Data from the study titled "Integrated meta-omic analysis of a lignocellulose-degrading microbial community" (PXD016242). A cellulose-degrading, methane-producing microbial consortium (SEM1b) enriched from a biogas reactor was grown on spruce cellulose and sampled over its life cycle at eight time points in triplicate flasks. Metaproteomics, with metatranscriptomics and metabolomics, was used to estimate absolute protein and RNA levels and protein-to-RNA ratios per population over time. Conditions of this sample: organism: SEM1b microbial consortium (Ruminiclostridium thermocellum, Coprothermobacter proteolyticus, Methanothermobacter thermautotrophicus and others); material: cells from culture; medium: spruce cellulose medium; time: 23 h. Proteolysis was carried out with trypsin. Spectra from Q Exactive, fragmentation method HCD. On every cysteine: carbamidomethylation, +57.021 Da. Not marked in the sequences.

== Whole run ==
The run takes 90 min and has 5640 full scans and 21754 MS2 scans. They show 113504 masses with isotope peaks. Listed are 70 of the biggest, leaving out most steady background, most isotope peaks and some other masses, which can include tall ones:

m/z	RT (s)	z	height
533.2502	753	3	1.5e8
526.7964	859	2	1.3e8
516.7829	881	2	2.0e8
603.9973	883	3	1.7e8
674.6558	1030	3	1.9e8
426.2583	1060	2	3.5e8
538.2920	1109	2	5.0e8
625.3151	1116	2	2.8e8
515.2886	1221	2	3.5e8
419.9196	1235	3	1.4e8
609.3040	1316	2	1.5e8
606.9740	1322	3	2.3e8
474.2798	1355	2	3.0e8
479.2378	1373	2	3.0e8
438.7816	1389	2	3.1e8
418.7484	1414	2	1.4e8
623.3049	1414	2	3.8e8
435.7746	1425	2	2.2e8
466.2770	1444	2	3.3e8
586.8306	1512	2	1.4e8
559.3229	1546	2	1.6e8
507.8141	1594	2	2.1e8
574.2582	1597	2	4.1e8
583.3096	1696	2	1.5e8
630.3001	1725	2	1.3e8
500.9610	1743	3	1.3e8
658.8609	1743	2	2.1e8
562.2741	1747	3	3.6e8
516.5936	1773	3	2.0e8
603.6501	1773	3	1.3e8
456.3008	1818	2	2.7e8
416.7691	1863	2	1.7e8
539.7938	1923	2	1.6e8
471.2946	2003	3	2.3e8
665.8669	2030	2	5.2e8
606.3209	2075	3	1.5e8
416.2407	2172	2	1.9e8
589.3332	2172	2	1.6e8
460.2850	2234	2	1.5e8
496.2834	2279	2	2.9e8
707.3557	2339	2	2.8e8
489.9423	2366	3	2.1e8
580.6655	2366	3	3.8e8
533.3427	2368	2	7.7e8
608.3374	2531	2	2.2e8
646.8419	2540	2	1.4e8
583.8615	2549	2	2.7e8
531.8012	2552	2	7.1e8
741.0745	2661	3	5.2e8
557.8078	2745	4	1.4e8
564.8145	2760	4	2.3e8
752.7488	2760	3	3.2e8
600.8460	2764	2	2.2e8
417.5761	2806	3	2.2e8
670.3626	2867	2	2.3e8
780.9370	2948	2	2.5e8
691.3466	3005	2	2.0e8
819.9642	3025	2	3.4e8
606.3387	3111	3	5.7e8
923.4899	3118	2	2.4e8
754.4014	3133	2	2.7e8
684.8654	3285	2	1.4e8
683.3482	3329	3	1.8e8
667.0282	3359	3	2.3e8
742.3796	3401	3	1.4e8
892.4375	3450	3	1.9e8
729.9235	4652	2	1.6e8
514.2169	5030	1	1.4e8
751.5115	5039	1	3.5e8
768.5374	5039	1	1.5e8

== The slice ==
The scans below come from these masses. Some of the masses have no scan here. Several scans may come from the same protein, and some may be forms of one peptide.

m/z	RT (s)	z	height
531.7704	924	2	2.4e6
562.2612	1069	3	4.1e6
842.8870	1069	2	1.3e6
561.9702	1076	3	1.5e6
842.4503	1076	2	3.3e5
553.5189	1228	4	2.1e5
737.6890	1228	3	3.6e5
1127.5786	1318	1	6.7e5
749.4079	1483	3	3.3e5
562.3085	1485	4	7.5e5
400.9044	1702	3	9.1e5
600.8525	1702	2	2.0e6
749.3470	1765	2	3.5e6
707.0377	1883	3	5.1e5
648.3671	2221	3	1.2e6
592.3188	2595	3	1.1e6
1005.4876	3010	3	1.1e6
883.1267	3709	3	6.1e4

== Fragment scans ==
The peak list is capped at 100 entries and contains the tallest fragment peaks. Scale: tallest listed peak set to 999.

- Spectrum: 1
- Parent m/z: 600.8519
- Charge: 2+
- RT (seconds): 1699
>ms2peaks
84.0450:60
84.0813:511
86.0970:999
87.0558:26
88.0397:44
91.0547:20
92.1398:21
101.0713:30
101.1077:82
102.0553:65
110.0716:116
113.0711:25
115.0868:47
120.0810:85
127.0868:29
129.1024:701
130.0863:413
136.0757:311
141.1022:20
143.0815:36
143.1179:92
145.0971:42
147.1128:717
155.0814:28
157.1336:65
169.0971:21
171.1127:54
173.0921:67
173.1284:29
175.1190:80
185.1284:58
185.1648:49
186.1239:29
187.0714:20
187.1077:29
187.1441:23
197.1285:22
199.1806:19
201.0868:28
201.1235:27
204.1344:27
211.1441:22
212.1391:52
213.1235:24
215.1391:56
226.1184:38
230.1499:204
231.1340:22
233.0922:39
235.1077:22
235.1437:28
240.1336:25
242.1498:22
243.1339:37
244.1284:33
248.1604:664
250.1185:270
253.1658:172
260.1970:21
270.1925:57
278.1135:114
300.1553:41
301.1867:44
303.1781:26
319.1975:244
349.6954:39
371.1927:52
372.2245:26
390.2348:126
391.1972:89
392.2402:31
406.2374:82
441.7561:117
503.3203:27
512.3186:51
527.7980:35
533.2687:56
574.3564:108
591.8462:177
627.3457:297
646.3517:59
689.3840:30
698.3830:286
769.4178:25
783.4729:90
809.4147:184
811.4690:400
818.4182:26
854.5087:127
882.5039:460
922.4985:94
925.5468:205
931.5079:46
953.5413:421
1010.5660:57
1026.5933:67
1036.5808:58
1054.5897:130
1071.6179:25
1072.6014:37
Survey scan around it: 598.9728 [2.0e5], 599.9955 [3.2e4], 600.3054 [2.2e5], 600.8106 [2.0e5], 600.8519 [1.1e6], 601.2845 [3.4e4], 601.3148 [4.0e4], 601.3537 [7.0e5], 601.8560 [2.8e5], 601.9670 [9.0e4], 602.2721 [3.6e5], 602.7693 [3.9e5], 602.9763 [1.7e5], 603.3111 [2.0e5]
Interpretation: LRIEDALAATK
Match confidence: near certain, 99%
Protein: Chaperonin GroEL (groEL, P48212, Acetivibrio thermocellus)
What each peak is: y1 = 147.1128 | y2 = 248.1604 | y3 = 319.1975 | y4 = 390.2348 | y5 = 503.3203 | y6 = 574.3564 | y7 = 689.3840 | y8 = 818.4182 | y9 = 931.5079 | b2 = 270.1925 | b4 = 512.3186 | b5 = 627.3457 | b6 = 698.3830 | b6(2+) = 349.6954 | b7 = 811.4690 | b7(2+) = 406.2374 | b8 = 882.5039 | b8(2+) = 441.7561 | b9 = 953.5413 | b10 = 1054.5897 | b10(2+) = 527.7980 | y1-18 = 129.1024 | y1-17 = 130.0863 | y2-18 = 230.1499 | y2-17 = 231.1340 | y3-18 = 301.1867 | y4-18 = 372.2245 | b2-17 = 253.1658 | b10-18 = 1036.5808 | a7 = 783.4729 | a8 = 854.5087 | a9 = 925.5468 | a10 = 1026.5933 | precursor-18(2+) = 591.8462 | AA-28 internal = 115.0868 | AA internal = 143.0815 | AT-28 internal = 145.0971 | AT-18 internal = 155.0814 | AL-28 internal = 157.1336 | AT internal = 173.0921 | AL internal = 185.1284 | DA internal = 187.0714 | IE-28 internal = 215.1391 | AAT-18 internal = 226.1184 | IE internal = 243.1339 | AAT internal = 244.1284 | DAL internal = 300.1553 | DALA internal = 371.1927 | imm(E-18) = 84.0450 | imm(K-17) = 84.0813 | imm(L/I) = 86.0970 | imm(D) = 88.0397 | imm(K) = 101.1077 | imm(E) = 102.0553

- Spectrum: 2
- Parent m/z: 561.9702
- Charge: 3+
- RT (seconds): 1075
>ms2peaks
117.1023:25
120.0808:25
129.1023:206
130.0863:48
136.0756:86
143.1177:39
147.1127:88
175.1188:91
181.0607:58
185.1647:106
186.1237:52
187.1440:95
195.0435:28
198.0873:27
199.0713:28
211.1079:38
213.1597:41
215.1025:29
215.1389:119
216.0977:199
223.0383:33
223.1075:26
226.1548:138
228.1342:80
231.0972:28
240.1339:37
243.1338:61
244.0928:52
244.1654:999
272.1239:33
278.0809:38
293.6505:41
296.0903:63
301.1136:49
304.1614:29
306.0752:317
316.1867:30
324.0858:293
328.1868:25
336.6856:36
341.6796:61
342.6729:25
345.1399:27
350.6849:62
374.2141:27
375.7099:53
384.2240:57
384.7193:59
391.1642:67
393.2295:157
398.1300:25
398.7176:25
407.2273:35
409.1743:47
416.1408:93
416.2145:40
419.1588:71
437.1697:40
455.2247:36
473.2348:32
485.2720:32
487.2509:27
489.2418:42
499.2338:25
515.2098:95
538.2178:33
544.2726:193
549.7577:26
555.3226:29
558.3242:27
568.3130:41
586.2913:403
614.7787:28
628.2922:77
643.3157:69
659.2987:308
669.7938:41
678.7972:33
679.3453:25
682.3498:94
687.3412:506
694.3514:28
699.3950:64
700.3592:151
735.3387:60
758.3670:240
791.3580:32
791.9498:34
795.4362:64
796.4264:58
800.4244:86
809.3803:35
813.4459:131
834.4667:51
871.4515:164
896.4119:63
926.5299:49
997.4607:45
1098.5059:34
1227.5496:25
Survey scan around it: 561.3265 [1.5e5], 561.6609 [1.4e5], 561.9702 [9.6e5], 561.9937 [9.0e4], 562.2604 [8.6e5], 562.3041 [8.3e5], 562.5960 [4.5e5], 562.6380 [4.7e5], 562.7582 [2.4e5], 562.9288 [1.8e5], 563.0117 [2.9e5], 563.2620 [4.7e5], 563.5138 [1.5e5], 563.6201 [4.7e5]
Interpretation: VQKENTIIVDGAGDPK
Match confidence: near certain, 99%
Protein: Chaperonin GroEL (groEL, P48212, Acetivibrio thermocellus)
What each peak is: y1 = 147.1127 | y2 = 244.1654 | y4 = 416.2145 | y5 = 487.2509 | y6 = 544.2726 | y7 = 659.2987 | y8 = 758.3670 | y9 = 871.4515 | b2 = 228.1342 | b4 = 485.2720 | b6 = 700.3592 | b6(2+) = 350.6849 | b7 = 813.4459 | b7(2+) = 407.2273 | b8 = 926.5299 | y1-18 = 129.1023 | y1-17 = 130.0863 | y2-18 = 226.1548 | b2-17 = 211.1079 | b6-18 = 682.3498 | b6-18(2+) = 341.6796 | b7-18 = 795.4362 | b7-17 = 796.4264 | b7-17(2+) = 398.7176 | DGA internal = 244.0928 | VDG internal = 272.1239 | DGAG internal = 301.1136 | IVD internal = 328.1868 | ENT internal = 345.1399 | KENT internal = 473.2348
Likely also present: SQIEETTSDFDREK [z=3] - b2 = 216.0977 | y5 = 694.3514 | y6 = 809.3803 | y7 = 896.4119 | y8 = 997.4607 | y9 = 1098.5059 | y10 = 1227.5496

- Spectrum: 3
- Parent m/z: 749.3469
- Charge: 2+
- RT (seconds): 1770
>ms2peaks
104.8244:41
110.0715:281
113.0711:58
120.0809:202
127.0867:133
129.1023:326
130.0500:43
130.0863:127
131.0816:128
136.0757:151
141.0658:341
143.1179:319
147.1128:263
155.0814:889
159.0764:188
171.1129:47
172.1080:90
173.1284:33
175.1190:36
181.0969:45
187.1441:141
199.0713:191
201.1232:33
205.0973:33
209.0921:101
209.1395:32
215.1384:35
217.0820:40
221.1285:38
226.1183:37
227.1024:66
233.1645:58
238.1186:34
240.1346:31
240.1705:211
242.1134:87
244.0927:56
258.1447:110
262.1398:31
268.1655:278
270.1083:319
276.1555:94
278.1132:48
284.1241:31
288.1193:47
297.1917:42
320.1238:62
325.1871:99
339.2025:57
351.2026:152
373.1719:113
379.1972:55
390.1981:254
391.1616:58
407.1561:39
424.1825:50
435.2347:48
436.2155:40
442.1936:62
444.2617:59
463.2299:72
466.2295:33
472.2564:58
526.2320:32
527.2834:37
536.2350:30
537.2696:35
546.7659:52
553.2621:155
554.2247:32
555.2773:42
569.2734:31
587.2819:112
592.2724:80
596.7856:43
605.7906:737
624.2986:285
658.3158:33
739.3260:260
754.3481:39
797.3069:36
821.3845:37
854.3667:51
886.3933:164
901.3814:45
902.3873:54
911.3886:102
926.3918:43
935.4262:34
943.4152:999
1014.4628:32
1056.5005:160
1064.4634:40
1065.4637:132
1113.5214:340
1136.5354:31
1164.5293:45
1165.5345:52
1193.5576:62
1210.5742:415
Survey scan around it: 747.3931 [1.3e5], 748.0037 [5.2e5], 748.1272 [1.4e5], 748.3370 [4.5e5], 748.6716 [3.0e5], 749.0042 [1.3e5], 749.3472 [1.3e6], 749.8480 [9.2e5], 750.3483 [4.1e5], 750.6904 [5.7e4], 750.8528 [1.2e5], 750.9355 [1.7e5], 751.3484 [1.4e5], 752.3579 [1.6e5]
Interpretation: ASEPGIGFDAYNEK
Match confidence: near certain, 99%
Protein: Chaperonin GroEL (groEL, P48212, Acetivibrio thermocellus)
What each peak is: y1 = 147.1128 | y2 = 276.1555 | y3 = 390.1981 | y4 = 553.2621 | y5 = 624.2986 | y6 = 739.3260 | y7 = 886.3933 | y8 = 943.4152 | y9 = 1056.5005 | y10 = 1113.5214 | y11 = 1210.5742 | y11(2+) = 605.7906 | b2 = 159.0764 | b3 = 288.1193 | b5 = 442.1936 | b6 = 555.2773 | y1-18 = 129.1023 | y1-17 = 130.0863 | y2-18 = 258.1447 | y3-17 = 373.1719 | y4-17 = 536.2350 | y8-17 = 926.3918 | y11-17 = 1193.5576 | y11-18(2+) = 596.7856 | b2-18 = 141.0658 | b3-18 = 270.1083 | b5-18 = 424.1825 | b6-18 = 537.2696 | a2 = 131.0816 | a6 = 527.2834 | PG-28 internal = 127.0867 | GI-28 internal = 143.1179 | PG internal = 155.0814 | GI internal = 171.1129 | SE-18 internal = 199.0713 | GF internal = 205.0973 | EP-18 internal = 209.0921 | SE internal = 217.0820 | EP internal = 227.1024 | NE internal = 244.0927 | PGI internal = 268.1655 | YN internal = 278.1132 | EPG internal = 284.1241 | GFD internal = 320.1238 | PGIG internal = 325.1871 | GFDA internal = 391.1616 | YNE internal = 407.1561 | PGIGF internal = 472.2564 | PGIGFD internal = 587.2819 | imm(F) = 120.0809 | imm(Y) = 136.0757

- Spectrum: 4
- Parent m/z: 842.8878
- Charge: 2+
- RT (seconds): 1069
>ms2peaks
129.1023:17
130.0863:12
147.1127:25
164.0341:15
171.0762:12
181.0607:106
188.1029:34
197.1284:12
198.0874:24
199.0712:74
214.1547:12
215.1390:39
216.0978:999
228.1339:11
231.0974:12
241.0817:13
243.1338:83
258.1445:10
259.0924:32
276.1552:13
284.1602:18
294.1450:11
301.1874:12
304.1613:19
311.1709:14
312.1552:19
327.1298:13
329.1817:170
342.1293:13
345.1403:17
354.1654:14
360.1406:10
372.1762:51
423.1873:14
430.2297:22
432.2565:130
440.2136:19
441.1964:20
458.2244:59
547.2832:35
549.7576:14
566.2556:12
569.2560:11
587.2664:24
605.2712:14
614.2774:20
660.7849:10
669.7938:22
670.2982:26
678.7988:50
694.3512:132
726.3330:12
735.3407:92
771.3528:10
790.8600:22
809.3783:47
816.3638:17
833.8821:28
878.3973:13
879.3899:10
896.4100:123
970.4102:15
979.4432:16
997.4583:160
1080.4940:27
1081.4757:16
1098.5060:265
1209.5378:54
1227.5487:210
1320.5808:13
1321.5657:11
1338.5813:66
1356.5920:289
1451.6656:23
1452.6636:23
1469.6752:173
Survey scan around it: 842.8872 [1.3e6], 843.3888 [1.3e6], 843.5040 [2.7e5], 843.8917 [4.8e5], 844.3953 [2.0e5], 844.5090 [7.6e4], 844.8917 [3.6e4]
Interpretation: SQIEETTSDFDREK
Match confidence: near certain, 99%
Protein: Chaperonin GroEL (groEL, P48212, Acetivibrio thermocellus)
What each peak is: y1 = 147.1127 | y2 = 276.1552 | y3 = 432.2565 | y4 = 547.2832 | y5 = 694.3512 | y6 = 809.3783 | y7 = 896.4100 | y8 = 997.4583 | y9 = 1098.5060 | y9(2+) = 549.7576 | y10 = 1227.5487 | y10(2+) = 614.2774 | y11 = 1356.5920 | y11(2+) = 678.7988 | y12 = 1469.6752 | y12(2+) = 735.3407 | b2 = 216.0978 | b3 = 329.1817 | b4 = 458.2244 | b5 = 587.2664 | y1-18 = 129.1023 | y1-17 = 130.0863 | y2-18 = 258.1445 | y7-18 = 878.3973 | y7-17 = 879.3899 | y8-18 = 979.4432 | y9-18 = 1080.4940 | y9-17 = 1081.4757 | y10-18 = 1209.5378 | y10-18(2+) = 605.2712 | y11-18 = 1338.5813 | y11-18(2+) = 669.7938 | y12-18 = 1451.6656 | y12-18(2+) = 726.3330 | y13-17(2+) = 790.8600 | b2-18 = 198.0874 | b2-17 = 199.0712 | b3-18 = 311.1709 | b3-17 = 312.1552 | b4-18 = 440.2136 | b4-17 = 441.1964 | b5-18 = 569.2560 | b6-18 = 670.2982 | b7-18 = 771.3528 | a2 = 188.1029 | a3 = 301.1874 | a4 = 430.2297 | precursor-18(2+) = 833.8821 | IE-28 internal = 215.1390 | ET internal = 231.0974 | EE-18 internal = 241.0817 | IE internal = 243.1338 | EE internal = 259.0924 | EET-18 internal = 342.1293 | IEE-18 internal = 354.1654 | EET internal = 360.1406 | IEE internal = 372.1762 | y12-18 13C = 1452.6636

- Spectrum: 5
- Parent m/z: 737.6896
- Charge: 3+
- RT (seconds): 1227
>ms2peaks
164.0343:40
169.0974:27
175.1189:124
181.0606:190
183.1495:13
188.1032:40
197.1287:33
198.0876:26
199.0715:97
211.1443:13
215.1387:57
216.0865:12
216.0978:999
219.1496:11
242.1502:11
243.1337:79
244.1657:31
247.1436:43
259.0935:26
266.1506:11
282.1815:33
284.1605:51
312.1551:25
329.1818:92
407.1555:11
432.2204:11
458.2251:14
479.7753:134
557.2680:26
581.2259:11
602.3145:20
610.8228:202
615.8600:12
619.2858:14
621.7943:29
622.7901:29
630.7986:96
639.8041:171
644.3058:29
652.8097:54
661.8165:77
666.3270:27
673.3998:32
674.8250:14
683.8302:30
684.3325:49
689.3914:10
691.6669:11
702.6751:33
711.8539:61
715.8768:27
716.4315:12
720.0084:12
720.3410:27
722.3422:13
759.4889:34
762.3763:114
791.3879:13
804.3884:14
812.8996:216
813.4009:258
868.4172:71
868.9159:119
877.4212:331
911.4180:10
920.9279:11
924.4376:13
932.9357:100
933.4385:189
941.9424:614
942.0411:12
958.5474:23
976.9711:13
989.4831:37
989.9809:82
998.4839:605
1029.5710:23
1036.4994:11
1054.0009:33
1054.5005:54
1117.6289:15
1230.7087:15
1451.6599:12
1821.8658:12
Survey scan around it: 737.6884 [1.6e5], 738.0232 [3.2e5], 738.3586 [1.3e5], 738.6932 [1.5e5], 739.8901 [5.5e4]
Against scan 4, the neutral mass is about 526.29 Da heavier. Recurring here: scan 4's b2, b3 and b4. Shifted by that mass, divided by the ion's charge: that scan's y1 to 673.3998 (y5 here), y3 to 958.5474 (y7 here), y9(2+) to 812.8996 (y13(2+) here), y10(2+) to 877.4212 (y14(2+) here), y11(2+) to 941.9424 (y15(2+) here).
Interpretation: SQIEETTSDFDREKLQER
Match confidence: near certain, 99%
Protein: Chaperonin GroEL (groEL, P48212, Acetivibrio thermocellus)
What each peak is: y1 = 175.1189 | y3 = 432.2204 | y5 = 673.3998 | y7 = 958.5474 | y7(2+) = 479.7753 | y9(2+) = 610.8228 | y11(2+) = 711.8539 | y12(2+) = 762.3763 | y13(2+) = 812.8996 | y14(2+) = 877.4212 | y15(2+) = 941.9424 | y16(2+) = 998.4839 | b2 = 216.0978 | b3 = 329.1818 | b4 = 458.2251 | y9-17(2+) = 602.3145 | y13-17(2+) = 804.3884 | y14-18(2+) = 868.4172 | y14-17(2+) = 868.9159 | y15-18(2+) = 932.9357 | y16-18(2+) = 989.4831 | y17-17(2+) = 1054.0009 | b2-18 = 198.0876 | b2-17 = 199.0715 | b3-17 = 312.1551 | a2 = 188.1032 | IE-28 internal = 215.1387 | QI internal = 242.1502 | IE internal = 243.1337 | EE internal = 259.0935 | y13(2+) 13C = 813.4009 | y15-18(2+) 13C = 933.4385 | y16-18(2+) 13C = 989.9809 | y17-17(2+) 13C = 1054.5005

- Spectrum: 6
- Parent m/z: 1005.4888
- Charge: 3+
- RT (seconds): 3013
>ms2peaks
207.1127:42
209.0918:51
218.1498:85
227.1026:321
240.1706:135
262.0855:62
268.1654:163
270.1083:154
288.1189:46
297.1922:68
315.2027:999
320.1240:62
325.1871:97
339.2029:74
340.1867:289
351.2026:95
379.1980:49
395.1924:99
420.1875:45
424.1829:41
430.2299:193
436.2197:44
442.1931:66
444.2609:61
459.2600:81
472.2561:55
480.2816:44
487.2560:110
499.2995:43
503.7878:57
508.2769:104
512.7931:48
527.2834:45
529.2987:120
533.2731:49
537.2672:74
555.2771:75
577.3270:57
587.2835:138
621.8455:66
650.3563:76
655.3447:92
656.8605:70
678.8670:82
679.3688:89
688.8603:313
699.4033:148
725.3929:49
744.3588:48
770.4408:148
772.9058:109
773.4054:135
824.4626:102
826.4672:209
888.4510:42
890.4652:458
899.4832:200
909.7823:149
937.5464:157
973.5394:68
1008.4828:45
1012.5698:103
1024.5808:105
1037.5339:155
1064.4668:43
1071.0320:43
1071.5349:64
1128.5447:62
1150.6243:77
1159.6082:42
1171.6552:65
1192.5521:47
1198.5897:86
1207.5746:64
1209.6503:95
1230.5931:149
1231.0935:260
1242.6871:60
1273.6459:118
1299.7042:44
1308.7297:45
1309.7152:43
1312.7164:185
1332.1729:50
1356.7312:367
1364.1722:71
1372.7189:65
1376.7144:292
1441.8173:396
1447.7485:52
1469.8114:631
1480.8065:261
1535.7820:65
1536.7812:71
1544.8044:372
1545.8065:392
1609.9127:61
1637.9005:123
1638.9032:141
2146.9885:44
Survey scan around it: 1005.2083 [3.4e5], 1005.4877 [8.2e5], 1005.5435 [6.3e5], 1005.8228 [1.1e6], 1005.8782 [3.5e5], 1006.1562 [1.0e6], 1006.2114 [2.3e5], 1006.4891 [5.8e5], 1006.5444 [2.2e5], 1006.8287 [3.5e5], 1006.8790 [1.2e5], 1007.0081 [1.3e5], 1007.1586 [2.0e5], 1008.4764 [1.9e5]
Against scan 3, this peptide measures about 1516.77 Da heavier. Shared peaks include that scan's b3, b5 and b6. Moved by the same mass, divided by the ion's charge: scan 3's y11(2+) to 1364.1722 (y25(2+) here).
Interpretation: ASEPGIGFDAYNEKYVNM(ox)IEAGIVDPAK
Match confidence: near certain, 99%
Protein: Chaperonin GroEL (groEL, P48212, Acetivibrio thermocellus)
What each peak is: y2 = 218.1498 | y3 = 315.2027 | y4 = 430.2299 | y5 = 529.2987 | y7 = 699.4033 | y8 = 770.4408 | y9 = 899.4832 | y10 = 1012.5698 | y11 = 1159.6082 | y12 = 1273.6459 | y13 = 1372.7189 | y14 = 1535.7820 | y19(2+) = 1071.0320 | y20(2+) = 1128.5447 | y22(2+) = 1230.5931 | y25(2+) = 1364.1722 | y25(3+) = 909.7823 | b3 = 288.1189 | b5 = 442.1931 | b6 = 555.2771 | y3-18 = 297.1922 | y12-64 = 1209.6503 | y16-17(2+) = 888.4510 | y22-64(2+) = 1198.5897 | y25-64(2+) = 1332.1729 | b3-18 = 270.1083 | b5-18 = 424.1829 | b6-18 = 537.2672 | a6 = 527.2834 | PGI internal = 268.1654 | GFD internal = 320.1240 | PGIG internal = 325.1871 | PGIGF internal = 472.2561 | PGIGFD internal = 587.2835 | y19(2+) 13C = 1071.5349 | y22(2+) 13C = 1231.0935 | y14 13C = 1536.7812

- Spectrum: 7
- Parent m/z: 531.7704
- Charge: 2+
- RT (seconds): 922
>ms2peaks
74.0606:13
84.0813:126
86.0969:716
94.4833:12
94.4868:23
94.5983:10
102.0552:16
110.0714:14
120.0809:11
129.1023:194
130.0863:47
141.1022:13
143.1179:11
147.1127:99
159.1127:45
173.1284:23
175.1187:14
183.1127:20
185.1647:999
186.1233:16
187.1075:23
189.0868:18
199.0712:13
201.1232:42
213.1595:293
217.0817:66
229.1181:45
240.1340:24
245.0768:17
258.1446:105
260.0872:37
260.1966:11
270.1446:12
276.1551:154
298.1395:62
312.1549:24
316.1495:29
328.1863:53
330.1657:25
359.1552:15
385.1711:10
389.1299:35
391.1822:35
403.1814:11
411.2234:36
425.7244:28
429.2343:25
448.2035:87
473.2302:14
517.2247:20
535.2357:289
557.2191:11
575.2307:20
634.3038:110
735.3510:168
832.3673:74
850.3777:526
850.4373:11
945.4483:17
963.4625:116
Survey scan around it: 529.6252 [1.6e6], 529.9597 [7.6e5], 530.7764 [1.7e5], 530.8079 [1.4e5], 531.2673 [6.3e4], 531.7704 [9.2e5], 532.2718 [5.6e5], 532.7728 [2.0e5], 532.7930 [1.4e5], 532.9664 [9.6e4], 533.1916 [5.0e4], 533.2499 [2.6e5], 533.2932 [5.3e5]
Interpretation: VLDTVSGDEK
Match confidence: near certain, 99%
Protein: Chaperonin GroEL (groEL, P48212, Acetivibrio thermocellus)
What each peak is: y1 = 147.1127 | y2 = 276.1551 | y3 = 391.1822 | y4 = 448.2035 | y5 = 535.2357 | y6 = 634.3038 | y7 = 735.3510 | y8 = 850.3777 | y9 = 963.4625 | b2 = 213.1595 | b3 = 328.1863 | b4 = 429.2343 | y1-18 = 129.1023 | y1-17 = 130.0863 | y2-18 = 258.1446 | y5-18 = 517.2247 | y8-18 = 832.3673 | y9-18 = 945.4483 | y9-18(2+) = 473.2302 | b4-18 = 411.2234 | a2 = 185.1647 | VS-28 internal = 159.1127 | TV-28 internal = 173.1284 | TV-18 internal = 183.1127 | VS internal = 187.1075 | DT-28 internal = 189.0868 | DT-18 internal = 199.0712 | TV internal = 201.1232 | DT internal = 217.0817 | LD internal = 229.1181 | DE internal = 245.0768 | SGD internal = 260.0872 | DTV-18 internal = 298.1395 | LDT-18 internal = 312.1549 | DTV internal = 316.1495 | LDT internal = 330.1657 | VSGD internal = 359.1552 | SGDE internal = 389.1299 | DTVS internal = 403.1814 | imm(T) = 74.0606 | imm(K-17) = 84.0813 | imm(L/I) = 86.0969 | imm(E) = 102.0552

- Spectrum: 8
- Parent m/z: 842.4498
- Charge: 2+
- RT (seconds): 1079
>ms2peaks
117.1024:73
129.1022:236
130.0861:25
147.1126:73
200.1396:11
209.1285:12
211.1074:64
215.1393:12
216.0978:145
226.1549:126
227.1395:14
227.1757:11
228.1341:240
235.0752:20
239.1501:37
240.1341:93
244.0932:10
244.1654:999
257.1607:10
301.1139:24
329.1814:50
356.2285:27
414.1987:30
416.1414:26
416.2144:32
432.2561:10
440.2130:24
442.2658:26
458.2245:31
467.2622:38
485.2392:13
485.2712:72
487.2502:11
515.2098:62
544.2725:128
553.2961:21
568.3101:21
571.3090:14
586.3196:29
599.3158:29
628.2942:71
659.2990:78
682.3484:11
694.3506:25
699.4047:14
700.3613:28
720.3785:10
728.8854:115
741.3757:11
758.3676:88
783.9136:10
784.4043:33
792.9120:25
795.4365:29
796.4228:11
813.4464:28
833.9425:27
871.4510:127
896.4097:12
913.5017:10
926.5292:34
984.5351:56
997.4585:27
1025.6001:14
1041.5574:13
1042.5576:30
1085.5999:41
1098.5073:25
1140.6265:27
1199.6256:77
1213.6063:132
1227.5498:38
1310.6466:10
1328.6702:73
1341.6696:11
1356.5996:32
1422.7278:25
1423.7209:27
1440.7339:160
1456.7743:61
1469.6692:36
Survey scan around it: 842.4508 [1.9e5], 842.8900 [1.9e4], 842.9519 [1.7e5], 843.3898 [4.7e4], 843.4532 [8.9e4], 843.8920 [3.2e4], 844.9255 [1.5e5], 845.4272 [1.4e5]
The same neutral mass as scan 2, in a different charge state and at about the same time. The peaks in common include scan 2's y1, y2, y4, y5, y6, y7, y8 and y9.
Interpretation: VQKENTIIVDGAGDPK
Match confidence: near certain, 99%
Protein: Chaperonin GroEL (groEL, P48212, Acetivibrio thermocellus)
What each peak is: y1 = 147.1126 | y2 = 244.1654 | y4 = 416.2144 | y5 = 487.2502 | y6 = 544.2725 | y7 = 659.2990 | y8 = 758.3676 | y9 = 871.4510 | y10 = 984.5351 | y12 = 1199.6256 | y13 = 1328.6702 | y14 = 1456.7743 | y14(2+) = 728.8854 | y15(2+) = 792.9120 | b2 = 228.1341 | b3 = 356.2285 | b4 = 485.2712 | b5 = 599.3158 | b6 = 700.3613 | b7 = 813.4464 | b8 = 926.5292 | b9 = 1025.6001 | b10 = 1140.6265 | b14 = 1440.7339 | y1-18 = 129.1022 | y1-17 = 130.0861 | y2-18 = 226.1549 | y2-17 = 227.1395 | y13-18 = 1310.6466 | y14-17(2+) = 720.3785 | y15-18(2+) = 783.9136 | y15-17(2+) = 784.4043 | b2-17 = 211.1074 | b4-18 = 467.2622 | b6-18 = 682.3484 | b7-18 = 795.4365 | b7-17 = 796.4228 | b14-18 = 1422.7278 | a2 = 200.1396 | precursor-17(2+) = 833.9425 | TI internal = 215.1393 | II internal = 227.1757 | EN internal = 244.0932 | QK internal = 257.1607 | DGAG internal = 301.1139 | NTII internal = 442.2658 | b14-18 13C = 1423.7209
Likely also present: SQIEETTSDFDREK [z=2] - b2 = 216.0978 | b3 = 329.1814 | y3 = 432.2561 | b4 = 458.2245 | y5 = 694.3506 | y7 = 896.4097 | y8 = 997.4585 | y9 = 1098.5073 | y10 = 1227.5498 | y12 = 1469.6692

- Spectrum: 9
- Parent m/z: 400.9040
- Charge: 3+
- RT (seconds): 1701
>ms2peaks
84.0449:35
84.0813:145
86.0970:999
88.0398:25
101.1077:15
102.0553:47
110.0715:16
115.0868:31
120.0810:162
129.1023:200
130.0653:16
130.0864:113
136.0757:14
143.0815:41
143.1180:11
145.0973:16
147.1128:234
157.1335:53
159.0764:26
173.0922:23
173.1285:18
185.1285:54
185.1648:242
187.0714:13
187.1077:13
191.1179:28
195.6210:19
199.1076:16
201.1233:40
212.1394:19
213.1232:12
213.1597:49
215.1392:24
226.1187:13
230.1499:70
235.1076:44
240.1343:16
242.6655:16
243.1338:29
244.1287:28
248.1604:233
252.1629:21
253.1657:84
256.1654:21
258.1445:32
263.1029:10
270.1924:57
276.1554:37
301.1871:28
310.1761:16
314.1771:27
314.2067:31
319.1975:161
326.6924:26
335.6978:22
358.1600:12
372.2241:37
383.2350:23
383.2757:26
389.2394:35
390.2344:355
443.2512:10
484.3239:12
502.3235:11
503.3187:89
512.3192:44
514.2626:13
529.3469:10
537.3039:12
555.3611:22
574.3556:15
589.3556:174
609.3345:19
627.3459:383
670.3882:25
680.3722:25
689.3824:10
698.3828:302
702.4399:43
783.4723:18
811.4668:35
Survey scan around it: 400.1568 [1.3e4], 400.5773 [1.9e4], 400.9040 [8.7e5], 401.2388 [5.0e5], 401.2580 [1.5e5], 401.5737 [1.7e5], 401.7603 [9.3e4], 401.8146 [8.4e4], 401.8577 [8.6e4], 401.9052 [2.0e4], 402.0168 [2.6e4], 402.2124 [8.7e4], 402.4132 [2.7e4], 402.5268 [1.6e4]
The same neutral mass as scan 1, in a different charge state and at about the same time. The peaks in common include scan 1's b7, y1, y2, y3, y4, y5, y6 and y7.
Interpretation: LRIEDALAATK
Match confidence: near certain, 99%
Protein: Chaperonin GroEL (groEL, P48212, Acetivibrio thermocellus)
What each peak is: y1 = 147.1128 | y2 = 248.1604 | y3 = 319.1975 | y4 = 390.2344 | y4(2+) = 195.6210 | y5 = 503.3187 | y5(2+) = 252.1629 | y6 = 574.3556 | y7 = 689.3824 | b2 = 270.1924 | b3 = 383.2757 | b4 = 512.3192 | b5 = 627.3459 | b5(2+) = 314.1771 | b6 = 698.3828 | b7 = 811.4668 | y1-18 = 129.1023 | y1-17 = 130.0864 | y2-18 = 230.1499 | y3-18 = 301.1871 | y4-18 = 372.2241 | y4-17(2+) = 187.1077 | b2-17 = 253.1657 | b5-18 = 609.3345 | b6-18 = 680.3722 | a4 = 484.3239 | a6 = 670.3882 | a7 = 783.4723 | AA-28 internal = 115.0868 | AA internal = 143.0815 | AT-28 internal = 145.0973 | AL-28 internal = 157.1335 | DA-28 internal = 159.0764 | AT internal = 173.0922 | AL internal = 185.1285 | DA internal = 187.0714 | IE-28 internal = 215.1392 | AAT-18 internal = 226.1187 | IE internal = 243.1338 | AAT internal = 244.1287 | ALA internal = 256.1654 | IED internal = 358.1600 | RIED internal = 514.2626 | imm(E-18) = 84.0449 | imm(K-17) = 84.0813 | imm(L/I) = 86.0970 | imm(D) = 88.0398 | imm(K) = 101.1077 | imm(E) = 102.0553

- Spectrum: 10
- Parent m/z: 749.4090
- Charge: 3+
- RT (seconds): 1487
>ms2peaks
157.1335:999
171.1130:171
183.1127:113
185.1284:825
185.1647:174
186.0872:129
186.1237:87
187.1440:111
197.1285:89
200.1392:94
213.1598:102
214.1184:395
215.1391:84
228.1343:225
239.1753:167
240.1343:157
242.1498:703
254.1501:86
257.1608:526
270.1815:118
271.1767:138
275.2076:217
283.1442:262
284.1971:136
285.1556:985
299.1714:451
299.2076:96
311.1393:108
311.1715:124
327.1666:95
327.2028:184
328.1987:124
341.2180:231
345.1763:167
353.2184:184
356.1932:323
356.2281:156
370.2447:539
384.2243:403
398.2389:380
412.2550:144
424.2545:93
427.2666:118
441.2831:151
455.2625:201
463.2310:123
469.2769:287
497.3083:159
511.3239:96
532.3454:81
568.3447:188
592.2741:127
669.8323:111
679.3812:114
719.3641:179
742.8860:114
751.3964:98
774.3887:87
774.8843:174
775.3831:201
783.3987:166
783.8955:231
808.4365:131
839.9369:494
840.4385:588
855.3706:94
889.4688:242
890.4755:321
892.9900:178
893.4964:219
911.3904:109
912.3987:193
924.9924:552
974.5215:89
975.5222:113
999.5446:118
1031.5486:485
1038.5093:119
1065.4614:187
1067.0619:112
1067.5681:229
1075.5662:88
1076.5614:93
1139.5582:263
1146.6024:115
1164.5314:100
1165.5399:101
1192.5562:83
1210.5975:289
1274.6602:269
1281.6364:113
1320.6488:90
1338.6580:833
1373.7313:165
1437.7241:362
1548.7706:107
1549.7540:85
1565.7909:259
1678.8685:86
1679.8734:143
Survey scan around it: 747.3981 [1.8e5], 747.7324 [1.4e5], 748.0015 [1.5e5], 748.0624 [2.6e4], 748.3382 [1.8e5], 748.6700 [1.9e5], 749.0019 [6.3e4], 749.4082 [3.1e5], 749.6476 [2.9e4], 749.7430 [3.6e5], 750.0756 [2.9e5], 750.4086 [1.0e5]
Interpretation: LAGGVAVIQVGAATETEM(ox)KEKK
Match confidence: near certain, 99%
Protein: Chaperonin GroEL (groEL, P48212, Acetivibrio thermocellus)
What each peak is: y2 = 275.2076 | y4 = 532.3454 | y5 = 679.3812 | y8 = 1038.5093 | y9 = 1139.5582 | y10 = 1210.5975 | y11 = 1281.6364 | y12 = 1338.6580 | y12(2+) = 669.8323 | y13 = 1437.7241 | y13(2+) = 719.3641 | y14 = 1565.7909 | y14(2+) = 783.3987 | y15 = 1678.8685 | y15(2+) = 839.9369 | y16(2+) = 889.4688 | y17(2+) = 924.9924 | y18(2+) = 974.5215 | y20(2+) = 1031.5486 | y21(2+) = 1067.0619 | b2 = 185.1284 | b3 = 242.1498 | b4 = 299.1714 | b5 = 398.2389 | b6 = 469.2769 | b7 = 568.3447 | y9-64 = 1075.5662 | y10-64 = 1146.6024 | y12-64 = 1274.6602 | y12-18 = 1320.6488 | y13-64 = 1373.7313 | y14-64(2+) = 751.3964 | y14-18(2+) = 774.3887 | y14-17(2+) = 774.8843 | y17-64(2+) = 892.9900 | y20-64(2+) = 999.5446 | a2 = 157.1335 | a4 = 271.1767 | a5 = 370.2447 | a6 = 441.2831 | VA internal = 171.1130 | VI-28 internal = 185.1647 | AGG internal = 186.0872 | QV-28 internal = 200.1392 | VI internal = 213.1598 | GGV internal = 214.1184 | QV internal = 228.1343 | VAV internal = 270.1815 | AVI internal = 284.1971 | QVG internal = 285.1556 | GVAV internal = 327.2028 | VIQ internal = 341.2180 | QVGA internal = 356.1932 | AVIQ internal = 412.2550 | y14-17(2+) 13C = 775.3831 | y14(2+) 13C = 783.8955 | y15(2+) 13C = 840.4385 | y17-64(2+) 13C = 893.4964 | y21(2+) 13C = 1067.5681 | y9-64 13C = 1076.5614 | y15 13C = 1679.8734

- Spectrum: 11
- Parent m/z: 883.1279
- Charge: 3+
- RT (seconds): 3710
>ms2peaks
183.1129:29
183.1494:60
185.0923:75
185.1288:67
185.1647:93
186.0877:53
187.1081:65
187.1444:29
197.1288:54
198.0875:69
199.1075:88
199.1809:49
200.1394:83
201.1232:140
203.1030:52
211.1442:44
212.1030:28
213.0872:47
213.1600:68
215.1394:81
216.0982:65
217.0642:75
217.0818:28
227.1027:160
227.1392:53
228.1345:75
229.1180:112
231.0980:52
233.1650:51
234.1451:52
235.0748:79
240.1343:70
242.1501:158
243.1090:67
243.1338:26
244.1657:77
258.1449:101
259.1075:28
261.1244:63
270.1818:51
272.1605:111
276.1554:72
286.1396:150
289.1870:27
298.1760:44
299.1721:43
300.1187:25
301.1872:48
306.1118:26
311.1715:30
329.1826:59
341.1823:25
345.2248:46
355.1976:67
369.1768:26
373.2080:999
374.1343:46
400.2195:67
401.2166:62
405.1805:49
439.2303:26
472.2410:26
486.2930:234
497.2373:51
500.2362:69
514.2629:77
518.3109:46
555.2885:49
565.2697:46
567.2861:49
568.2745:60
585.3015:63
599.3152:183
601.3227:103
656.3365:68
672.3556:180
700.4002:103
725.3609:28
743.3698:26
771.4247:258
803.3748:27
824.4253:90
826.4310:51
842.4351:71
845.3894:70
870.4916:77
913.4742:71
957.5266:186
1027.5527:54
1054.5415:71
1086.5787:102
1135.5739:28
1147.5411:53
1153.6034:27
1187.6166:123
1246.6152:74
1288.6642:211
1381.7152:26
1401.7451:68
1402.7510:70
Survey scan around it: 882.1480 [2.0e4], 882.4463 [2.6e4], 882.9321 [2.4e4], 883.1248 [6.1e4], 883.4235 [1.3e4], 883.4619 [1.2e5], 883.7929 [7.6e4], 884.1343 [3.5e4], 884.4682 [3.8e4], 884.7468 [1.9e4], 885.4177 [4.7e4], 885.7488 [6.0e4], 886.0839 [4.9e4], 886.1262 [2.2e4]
Interpretation: SALQNAASVASM(ox)VLTTESVVADIPEK
Match confidence: near certain, 98%
Protein: Chaperonin GroEL (groEL, P48212, Acetivibrio thermocellus)
What each peak is: y2 = 276.1554 | y3 = 373.2080 | y3(2+) = 187.1081 | y4 = 486.2930 | y5 = 601.3227 | y6 = 672.3556 | y7 = 771.4247 | y8 = 870.4916 | y9 = 957.5266 | y11 = 1187.6166 | y12 = 1288.6642 | y13 = 1401.7451 | y15(2+) = 824.4253 | b3 = 272.1605 | b4 = 400.2195 | b5 = 514.2629 | b6 = 585.3015 | b7 = 656.3365 | b8 = 743.3698 | b9 = 842.4351 | b10 = 913.4742 | b12 = 1147.5411 | b13 = 1246.6152 | y2-18 = 258.1449 | y3-18 = 355.1976 | b5-17 = 497.2373 | b6-18 = 567.2861 | b6-17 = 568.2745 | b8-18 = 725.3609 | a3 = 244.1657 | IP-28 internal = 183.1494 | TT-18 internal = 185.0923 | AL internal = 185.1288 | VL-28 internal = 185.1647 | NA internal = 186.0877 | LT-28 internal = 187.1444 | LT-18 internal = 197.1288 | PE-28 internal = 199.1075 | DI-28 internal = 201.1232 | TT internal = 203.1030 | IP internal = 211.1442 | TE-18 internal = 213.0872 | VL internal = 213.1600 | LT internal = 215.1394 | SM(ox)-18 internal = 217.0642 | ES internal = 217.0818 | PE internal = 227.1027 | DI internal = 229.1180 | TE internal = 231.0980 | SM(ox) internal = 235.0748 | LQ internal = 242.1501 | QN internal = 243.1090 | VVA internal = 270.1818 | VAD internal = 286.1396 | ASM(ox) internal = 306.1118 | AASV internal = 329.1826 | VASM(ox) internal = 405.1805 | y13 13C = 1402.7510

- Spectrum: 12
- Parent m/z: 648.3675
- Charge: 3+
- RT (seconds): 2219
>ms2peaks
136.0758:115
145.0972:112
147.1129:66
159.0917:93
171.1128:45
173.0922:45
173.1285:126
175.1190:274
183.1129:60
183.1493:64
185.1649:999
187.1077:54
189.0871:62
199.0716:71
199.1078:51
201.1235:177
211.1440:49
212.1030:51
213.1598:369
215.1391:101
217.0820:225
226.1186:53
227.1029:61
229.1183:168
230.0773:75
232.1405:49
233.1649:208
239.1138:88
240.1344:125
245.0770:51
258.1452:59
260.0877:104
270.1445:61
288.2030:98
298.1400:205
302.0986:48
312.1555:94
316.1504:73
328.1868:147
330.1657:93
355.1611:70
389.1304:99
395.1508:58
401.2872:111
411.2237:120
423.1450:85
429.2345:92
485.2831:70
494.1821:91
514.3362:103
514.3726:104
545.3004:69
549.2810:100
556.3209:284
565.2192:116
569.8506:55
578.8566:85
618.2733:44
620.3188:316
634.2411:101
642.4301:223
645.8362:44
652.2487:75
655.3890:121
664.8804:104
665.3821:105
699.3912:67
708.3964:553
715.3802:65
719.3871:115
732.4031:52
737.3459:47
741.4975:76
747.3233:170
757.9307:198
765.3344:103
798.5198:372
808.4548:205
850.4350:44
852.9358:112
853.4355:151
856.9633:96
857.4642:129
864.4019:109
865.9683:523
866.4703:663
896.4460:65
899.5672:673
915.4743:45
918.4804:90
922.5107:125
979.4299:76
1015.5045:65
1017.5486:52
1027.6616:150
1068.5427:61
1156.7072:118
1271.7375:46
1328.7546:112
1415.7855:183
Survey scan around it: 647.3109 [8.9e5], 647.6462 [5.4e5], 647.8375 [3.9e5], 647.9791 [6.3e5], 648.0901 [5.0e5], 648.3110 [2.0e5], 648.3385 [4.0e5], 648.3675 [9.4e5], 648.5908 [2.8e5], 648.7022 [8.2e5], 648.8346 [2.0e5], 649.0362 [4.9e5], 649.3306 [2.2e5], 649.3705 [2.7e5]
Against scan 7, the neutral mass is about 880.55 Da heavier. Recurring here: that scan's b2, b3 and b4. Moved by the same mass: scan 7's y1 to 1027.6616 (y9 here), y2 to 1156.7072 (y10 here), y3 to 1271.7375 (y11 here), y4 to 1328.7546 (y12 here), y5 to 1415.7855 (y13 here).
Interpretation: VLDTVSGDEKTGVQIILR
Match confidence: near certain, 99%
Protein: Chaperonin GroEL (groEL, P48212, Acetivibrio thermocellus)
What each peak is: y1 = 175.1190 | y2 = 288.2030 | y3 = 401.2872 | y4 = 514.3726 | y5 = 642.4301 | y6 = 741.4975 | y7 = 798.5198 | y8 = 899.5672 | y9 = 1027.6616 | y9(2+) = 514.3362 | y10 = 1156.7072 | y10(2+) = 578.8566 | y11 = 1271.7375 | y12 = 1328.7546 | y12(2+) = 664.8804 | y13 = 1415.7855 | y13(2+) = 708.3964 | y14(2+) = 757.9307 | y15(2+) = 808.4548 | y16(2+) = 865.9683 | y17(2+) = 922.5107 | b2 = 213.1598 | b3 = 328.1868 | b4 = 429.2345 | y10-18(2+) = 569.8506 | y13-18(2+) = 699.3912 | y16-18(2+) = 856.9633 | b4-18 = 411.2237 | a2 = 185.1649 | TV-28 internal = 173.1285 | TV-18 internal = 183.1129 | VS internal = 187.1077 | DT-28 internal = 189.0871 | DT-18 internal = 199.0716 | TV internal = 201.1235 | DT internal = 217.0820 | LD internal = 229.1183 | EK-18 internal = 240.1344 | DE internal = 245.0770 | EK internal = 258.1452 | SGD internal = 260.0877 | DTV-18 internal = 298.1400 | GDE internal = 302.0986 | LDT-18 internal = 312.1555 | DTV internal = 316.1504 | LDT internal = 330.1657 | SGDE internal = 389.1304 | y12(2+) 13C = 665.3821 | y16-18(2+) 13C = 857.4642 | y16(2+) 13C = 866.4703

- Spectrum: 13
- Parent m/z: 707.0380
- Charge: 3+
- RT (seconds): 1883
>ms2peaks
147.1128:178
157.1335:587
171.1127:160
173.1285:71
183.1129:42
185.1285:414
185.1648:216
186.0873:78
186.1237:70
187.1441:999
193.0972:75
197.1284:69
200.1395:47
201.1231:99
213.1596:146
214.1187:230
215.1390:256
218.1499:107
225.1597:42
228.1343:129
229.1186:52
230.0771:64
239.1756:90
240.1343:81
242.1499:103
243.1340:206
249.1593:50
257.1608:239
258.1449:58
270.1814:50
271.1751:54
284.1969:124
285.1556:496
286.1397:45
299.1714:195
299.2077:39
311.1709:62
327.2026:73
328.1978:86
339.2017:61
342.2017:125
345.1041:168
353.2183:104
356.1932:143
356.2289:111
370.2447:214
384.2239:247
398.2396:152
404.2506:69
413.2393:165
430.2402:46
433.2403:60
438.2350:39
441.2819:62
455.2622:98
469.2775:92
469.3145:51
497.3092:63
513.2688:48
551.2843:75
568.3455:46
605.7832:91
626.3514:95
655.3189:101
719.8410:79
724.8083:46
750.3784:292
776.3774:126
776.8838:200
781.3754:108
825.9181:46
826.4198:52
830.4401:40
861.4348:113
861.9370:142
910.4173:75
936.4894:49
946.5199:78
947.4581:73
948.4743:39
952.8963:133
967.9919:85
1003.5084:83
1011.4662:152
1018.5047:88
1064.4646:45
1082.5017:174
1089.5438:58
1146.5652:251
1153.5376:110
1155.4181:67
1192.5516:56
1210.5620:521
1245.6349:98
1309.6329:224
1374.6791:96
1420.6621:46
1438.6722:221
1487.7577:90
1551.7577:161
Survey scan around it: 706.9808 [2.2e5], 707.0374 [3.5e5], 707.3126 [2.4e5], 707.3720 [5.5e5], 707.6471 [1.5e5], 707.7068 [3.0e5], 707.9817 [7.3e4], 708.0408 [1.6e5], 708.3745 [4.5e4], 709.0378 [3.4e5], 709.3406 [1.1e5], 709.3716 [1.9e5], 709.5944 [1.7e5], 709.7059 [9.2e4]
Relative to scan 10, this peptide measures about 127.11 Da lighter. Shared peaks include scan 10's b2, b3, b4, b5, b6 and b7. Moved by the same mass, divided by the ion's charge: that scan's y14 to 1438.6722 (y13 here), y14(2+) to 719.8410 (y13(2+) here), y15 to 1551.7577 (y14 here), y15(2+) to 776.3774 (y14(2+) here), y16(2+) to 825.9181 (y15(2+) here).
Interpretation: LAGGVAVIQ(deam)VGAATETEM(ox)KEK
Match confidence: near certain, 99%
Protein: Chaperonin GroEL (groEL, P48212, Acetivibrio thermocellus)
What each peak is: y1 = 147.1128 | y3 = 404.2506 | y4 = 551.2843 | y6 = 781.3754 | y7 = 910.4173 | y8 = 1011.4662 | y9 = 1082.5017 | y10 = 1153.5376 | y11 = 1210.5620 | y11(2+) = 605.7832 | y12 = 1309.6329 | y12(2+) = 655.3189 | y13 = 1438.6722 | y13(2+) = 719.8410 | y14 = 1551.7577 | y14(2+) = 776.3774 | y15(2+) = 825.9181 | y16(2+) = 861.4348 | y19(2+) = 967.9919 | y20(2+) = 1003.5084 | b2 = 185.1285 | b3 = 242.1499 | b4 = 299.1714 | b5 = 398.2396 | b6 = 469.2775 | b7 = 568.3455 | y2-18 = 258.1449 | y9-64 = 1018.5047 | y10-64 = 1089.5438 | y11-64 = 1146.5652 | y11-18 = 1192.5516 | y12-64 = 1245.6349 | y13-64 = 1374.6791 | y13-18 = 1420.6621 | y14-64 = 1487.7577 | a2 = 157.1335 | a4 = 271.1751 | a5 = 370.2447 | a6 = 441.2819 | AGG internal = 186.0873 | GGV internal = 214.1187 | GVA internal = 228.1343 | VAV internal = 270.1814 | AVI internal = 284.1969 | AGGV internal = 285.1556 | Q(deam)VG internal = 286.1397 | GVAV internal = 327.2026 | VIQ(deam) internal = 342.2017 | AVIQ(deam) internal = 413.2393 | y14(2+) 13C = 776.8838 | y15(2+) 13C = 826.4198 | y16(2+) 13C = 861.9370

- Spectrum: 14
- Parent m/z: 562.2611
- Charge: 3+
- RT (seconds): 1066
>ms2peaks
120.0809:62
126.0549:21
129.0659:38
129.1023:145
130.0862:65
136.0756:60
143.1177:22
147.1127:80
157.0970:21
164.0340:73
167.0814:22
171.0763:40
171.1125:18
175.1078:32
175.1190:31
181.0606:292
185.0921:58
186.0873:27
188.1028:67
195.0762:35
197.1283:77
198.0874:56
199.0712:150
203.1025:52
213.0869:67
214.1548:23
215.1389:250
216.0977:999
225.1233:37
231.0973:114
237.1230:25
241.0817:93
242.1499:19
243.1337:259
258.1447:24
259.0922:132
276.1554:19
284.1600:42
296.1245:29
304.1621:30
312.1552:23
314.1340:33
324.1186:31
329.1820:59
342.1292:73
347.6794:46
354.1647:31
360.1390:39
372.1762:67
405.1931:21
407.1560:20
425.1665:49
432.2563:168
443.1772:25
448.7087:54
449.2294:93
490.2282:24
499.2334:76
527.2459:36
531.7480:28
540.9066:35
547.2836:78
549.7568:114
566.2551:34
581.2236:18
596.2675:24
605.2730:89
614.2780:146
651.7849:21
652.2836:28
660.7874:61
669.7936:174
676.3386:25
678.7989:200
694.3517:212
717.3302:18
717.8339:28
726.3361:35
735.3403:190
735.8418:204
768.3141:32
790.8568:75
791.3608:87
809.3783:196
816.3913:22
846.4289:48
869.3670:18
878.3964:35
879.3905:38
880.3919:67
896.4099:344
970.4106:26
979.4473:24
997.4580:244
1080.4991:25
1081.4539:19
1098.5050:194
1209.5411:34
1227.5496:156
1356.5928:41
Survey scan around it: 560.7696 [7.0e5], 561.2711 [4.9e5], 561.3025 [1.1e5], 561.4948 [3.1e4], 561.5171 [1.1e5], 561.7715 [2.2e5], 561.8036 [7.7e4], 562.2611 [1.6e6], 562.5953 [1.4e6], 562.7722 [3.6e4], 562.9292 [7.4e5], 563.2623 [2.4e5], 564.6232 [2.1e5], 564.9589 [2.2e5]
The same neutral mass as scan 4, in a different charge state and at about the same time. Shared peaks include that scan's y8, y9, y9(2+), y10, y10(2+), y11, y11(2+) and y12(2+).
Interpretation: SQIEETTSDFDREK
Match confidence: near certain, 99%
Protein: Chaperonin GroEL (groEL, P48212, Acetivibrio thermocellus)
What each peak is: y1 = 147.1127 | y2 = 276.1554 | y3 = 432.2563 | y4 = 547.2836 | y5 = 694.3517 | y5(2+) = 347.6794 | y6 = 809.3783 | y6(2+) = 405.1931 | y7 = 896.4099 | y7(2+) = 448.7087 | y8 = 997.4580 | y8(2+) = 499.2334 | y9 = 1098.5050 | y9(2+) = 549.7568 | y10 = 1227.5496 | y10(2+) = 614.2780 | y11 = 1356.5928 | y11(2+) = 678.7989 | y12(2+) = 735.3403 | b2 = 216.0977 | b3 = 329.1820 | y1-18 = 129.1023 | y1-17 = 130.0862 | y2-18 = 258.1447 | y5-18 = 676.3386 | y6-18 = 791.3608 | y7-18 = 878.3964 | y7-17 = 879.3905 | y8-18 = 979.4473 | y8-18(2+) = 490.2282 | y9-18 = 1080.4991 | y10-18 = 1209.5411 | y10-18(2+) = 605.2730 | y11-18(2+) = 669.7936 | y12-18(2+) = 726.3361 | y13-17(2+) = 790.8568 | b2-18 = 198.0874 | b2-17 = 199.0712 | b3-17 = 312.1552 | a2 = 188.1028 | TT-28 internal = 175.1078 | TT-18 internal = 185.0921 | TT internal = 203.1025 | ET-18 internal = 213.0869 | QI-28 internal = 214.1548 | IE-28 internal = 215.1389 | IE-18 internal = 225.1233 | ET internal = 231.0973 | EE-18 internal = 241.0817 | QI internal = 242.1499 | IE internal = 243.1337 | EE internal = 259.0922 | EET-18 internal = 342.1292 | IEE-18 internal = 354.1647 | EET internal = 360.1390 | IEE internal = 372.1762 | imm(F) = 120.0809 | y12(2+) 13C = 735.8418

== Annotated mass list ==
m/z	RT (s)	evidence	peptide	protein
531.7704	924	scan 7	VLDTVSGDEK	groEL
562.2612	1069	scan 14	SQIEETTSDFDREK	groEL
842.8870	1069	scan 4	SQIEETTSDFDREK	groEL
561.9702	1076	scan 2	VQKENTIIVDGAGDPK	groEL
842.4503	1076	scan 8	VQKENTIIVDGAGDPK	groEL
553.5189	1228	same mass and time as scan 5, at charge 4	SQIEETTSDFDREKLQER	groEL
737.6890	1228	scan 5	SQIEETTSDFDREKLQER	groEL
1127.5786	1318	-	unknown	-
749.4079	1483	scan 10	LAGGVAVIQVGAATETEM(ox)KEKK	groEL
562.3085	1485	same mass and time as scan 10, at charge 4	LAGGVAVIQVGAATETEM(ox)KEKK	groEL
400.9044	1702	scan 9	LRIEDALAATK	groEL
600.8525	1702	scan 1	LRIEDALAATK	groEL
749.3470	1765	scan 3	ASEPGIGFDAYNEK	groEL
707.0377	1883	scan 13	LAGGVAVIQ(deam)VGAATETEM(ox)KEK	groEL
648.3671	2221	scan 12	VLDTVSGDEKTGVQIILR	groEL
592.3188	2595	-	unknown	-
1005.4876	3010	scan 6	ASEPGIGFDAYNEKYVNM(ox)IEAGIVDPAK	groEL
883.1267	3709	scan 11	SALQNAASVASM(ox)VLTTESVVADIPEK	groEL

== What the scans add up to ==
- Scans 1, 2, 3, 4, 5, 6, 7, 8, 9, 10, 11, 12, 13 and 14: 11 peptides of Chaperonin GroEL (groEL, P48212, Acetivibrio thermocellus). These scans cover residues 323-338, 349-366, 370-402, 427-444, 470-497 and 501-526 of its 541 residues.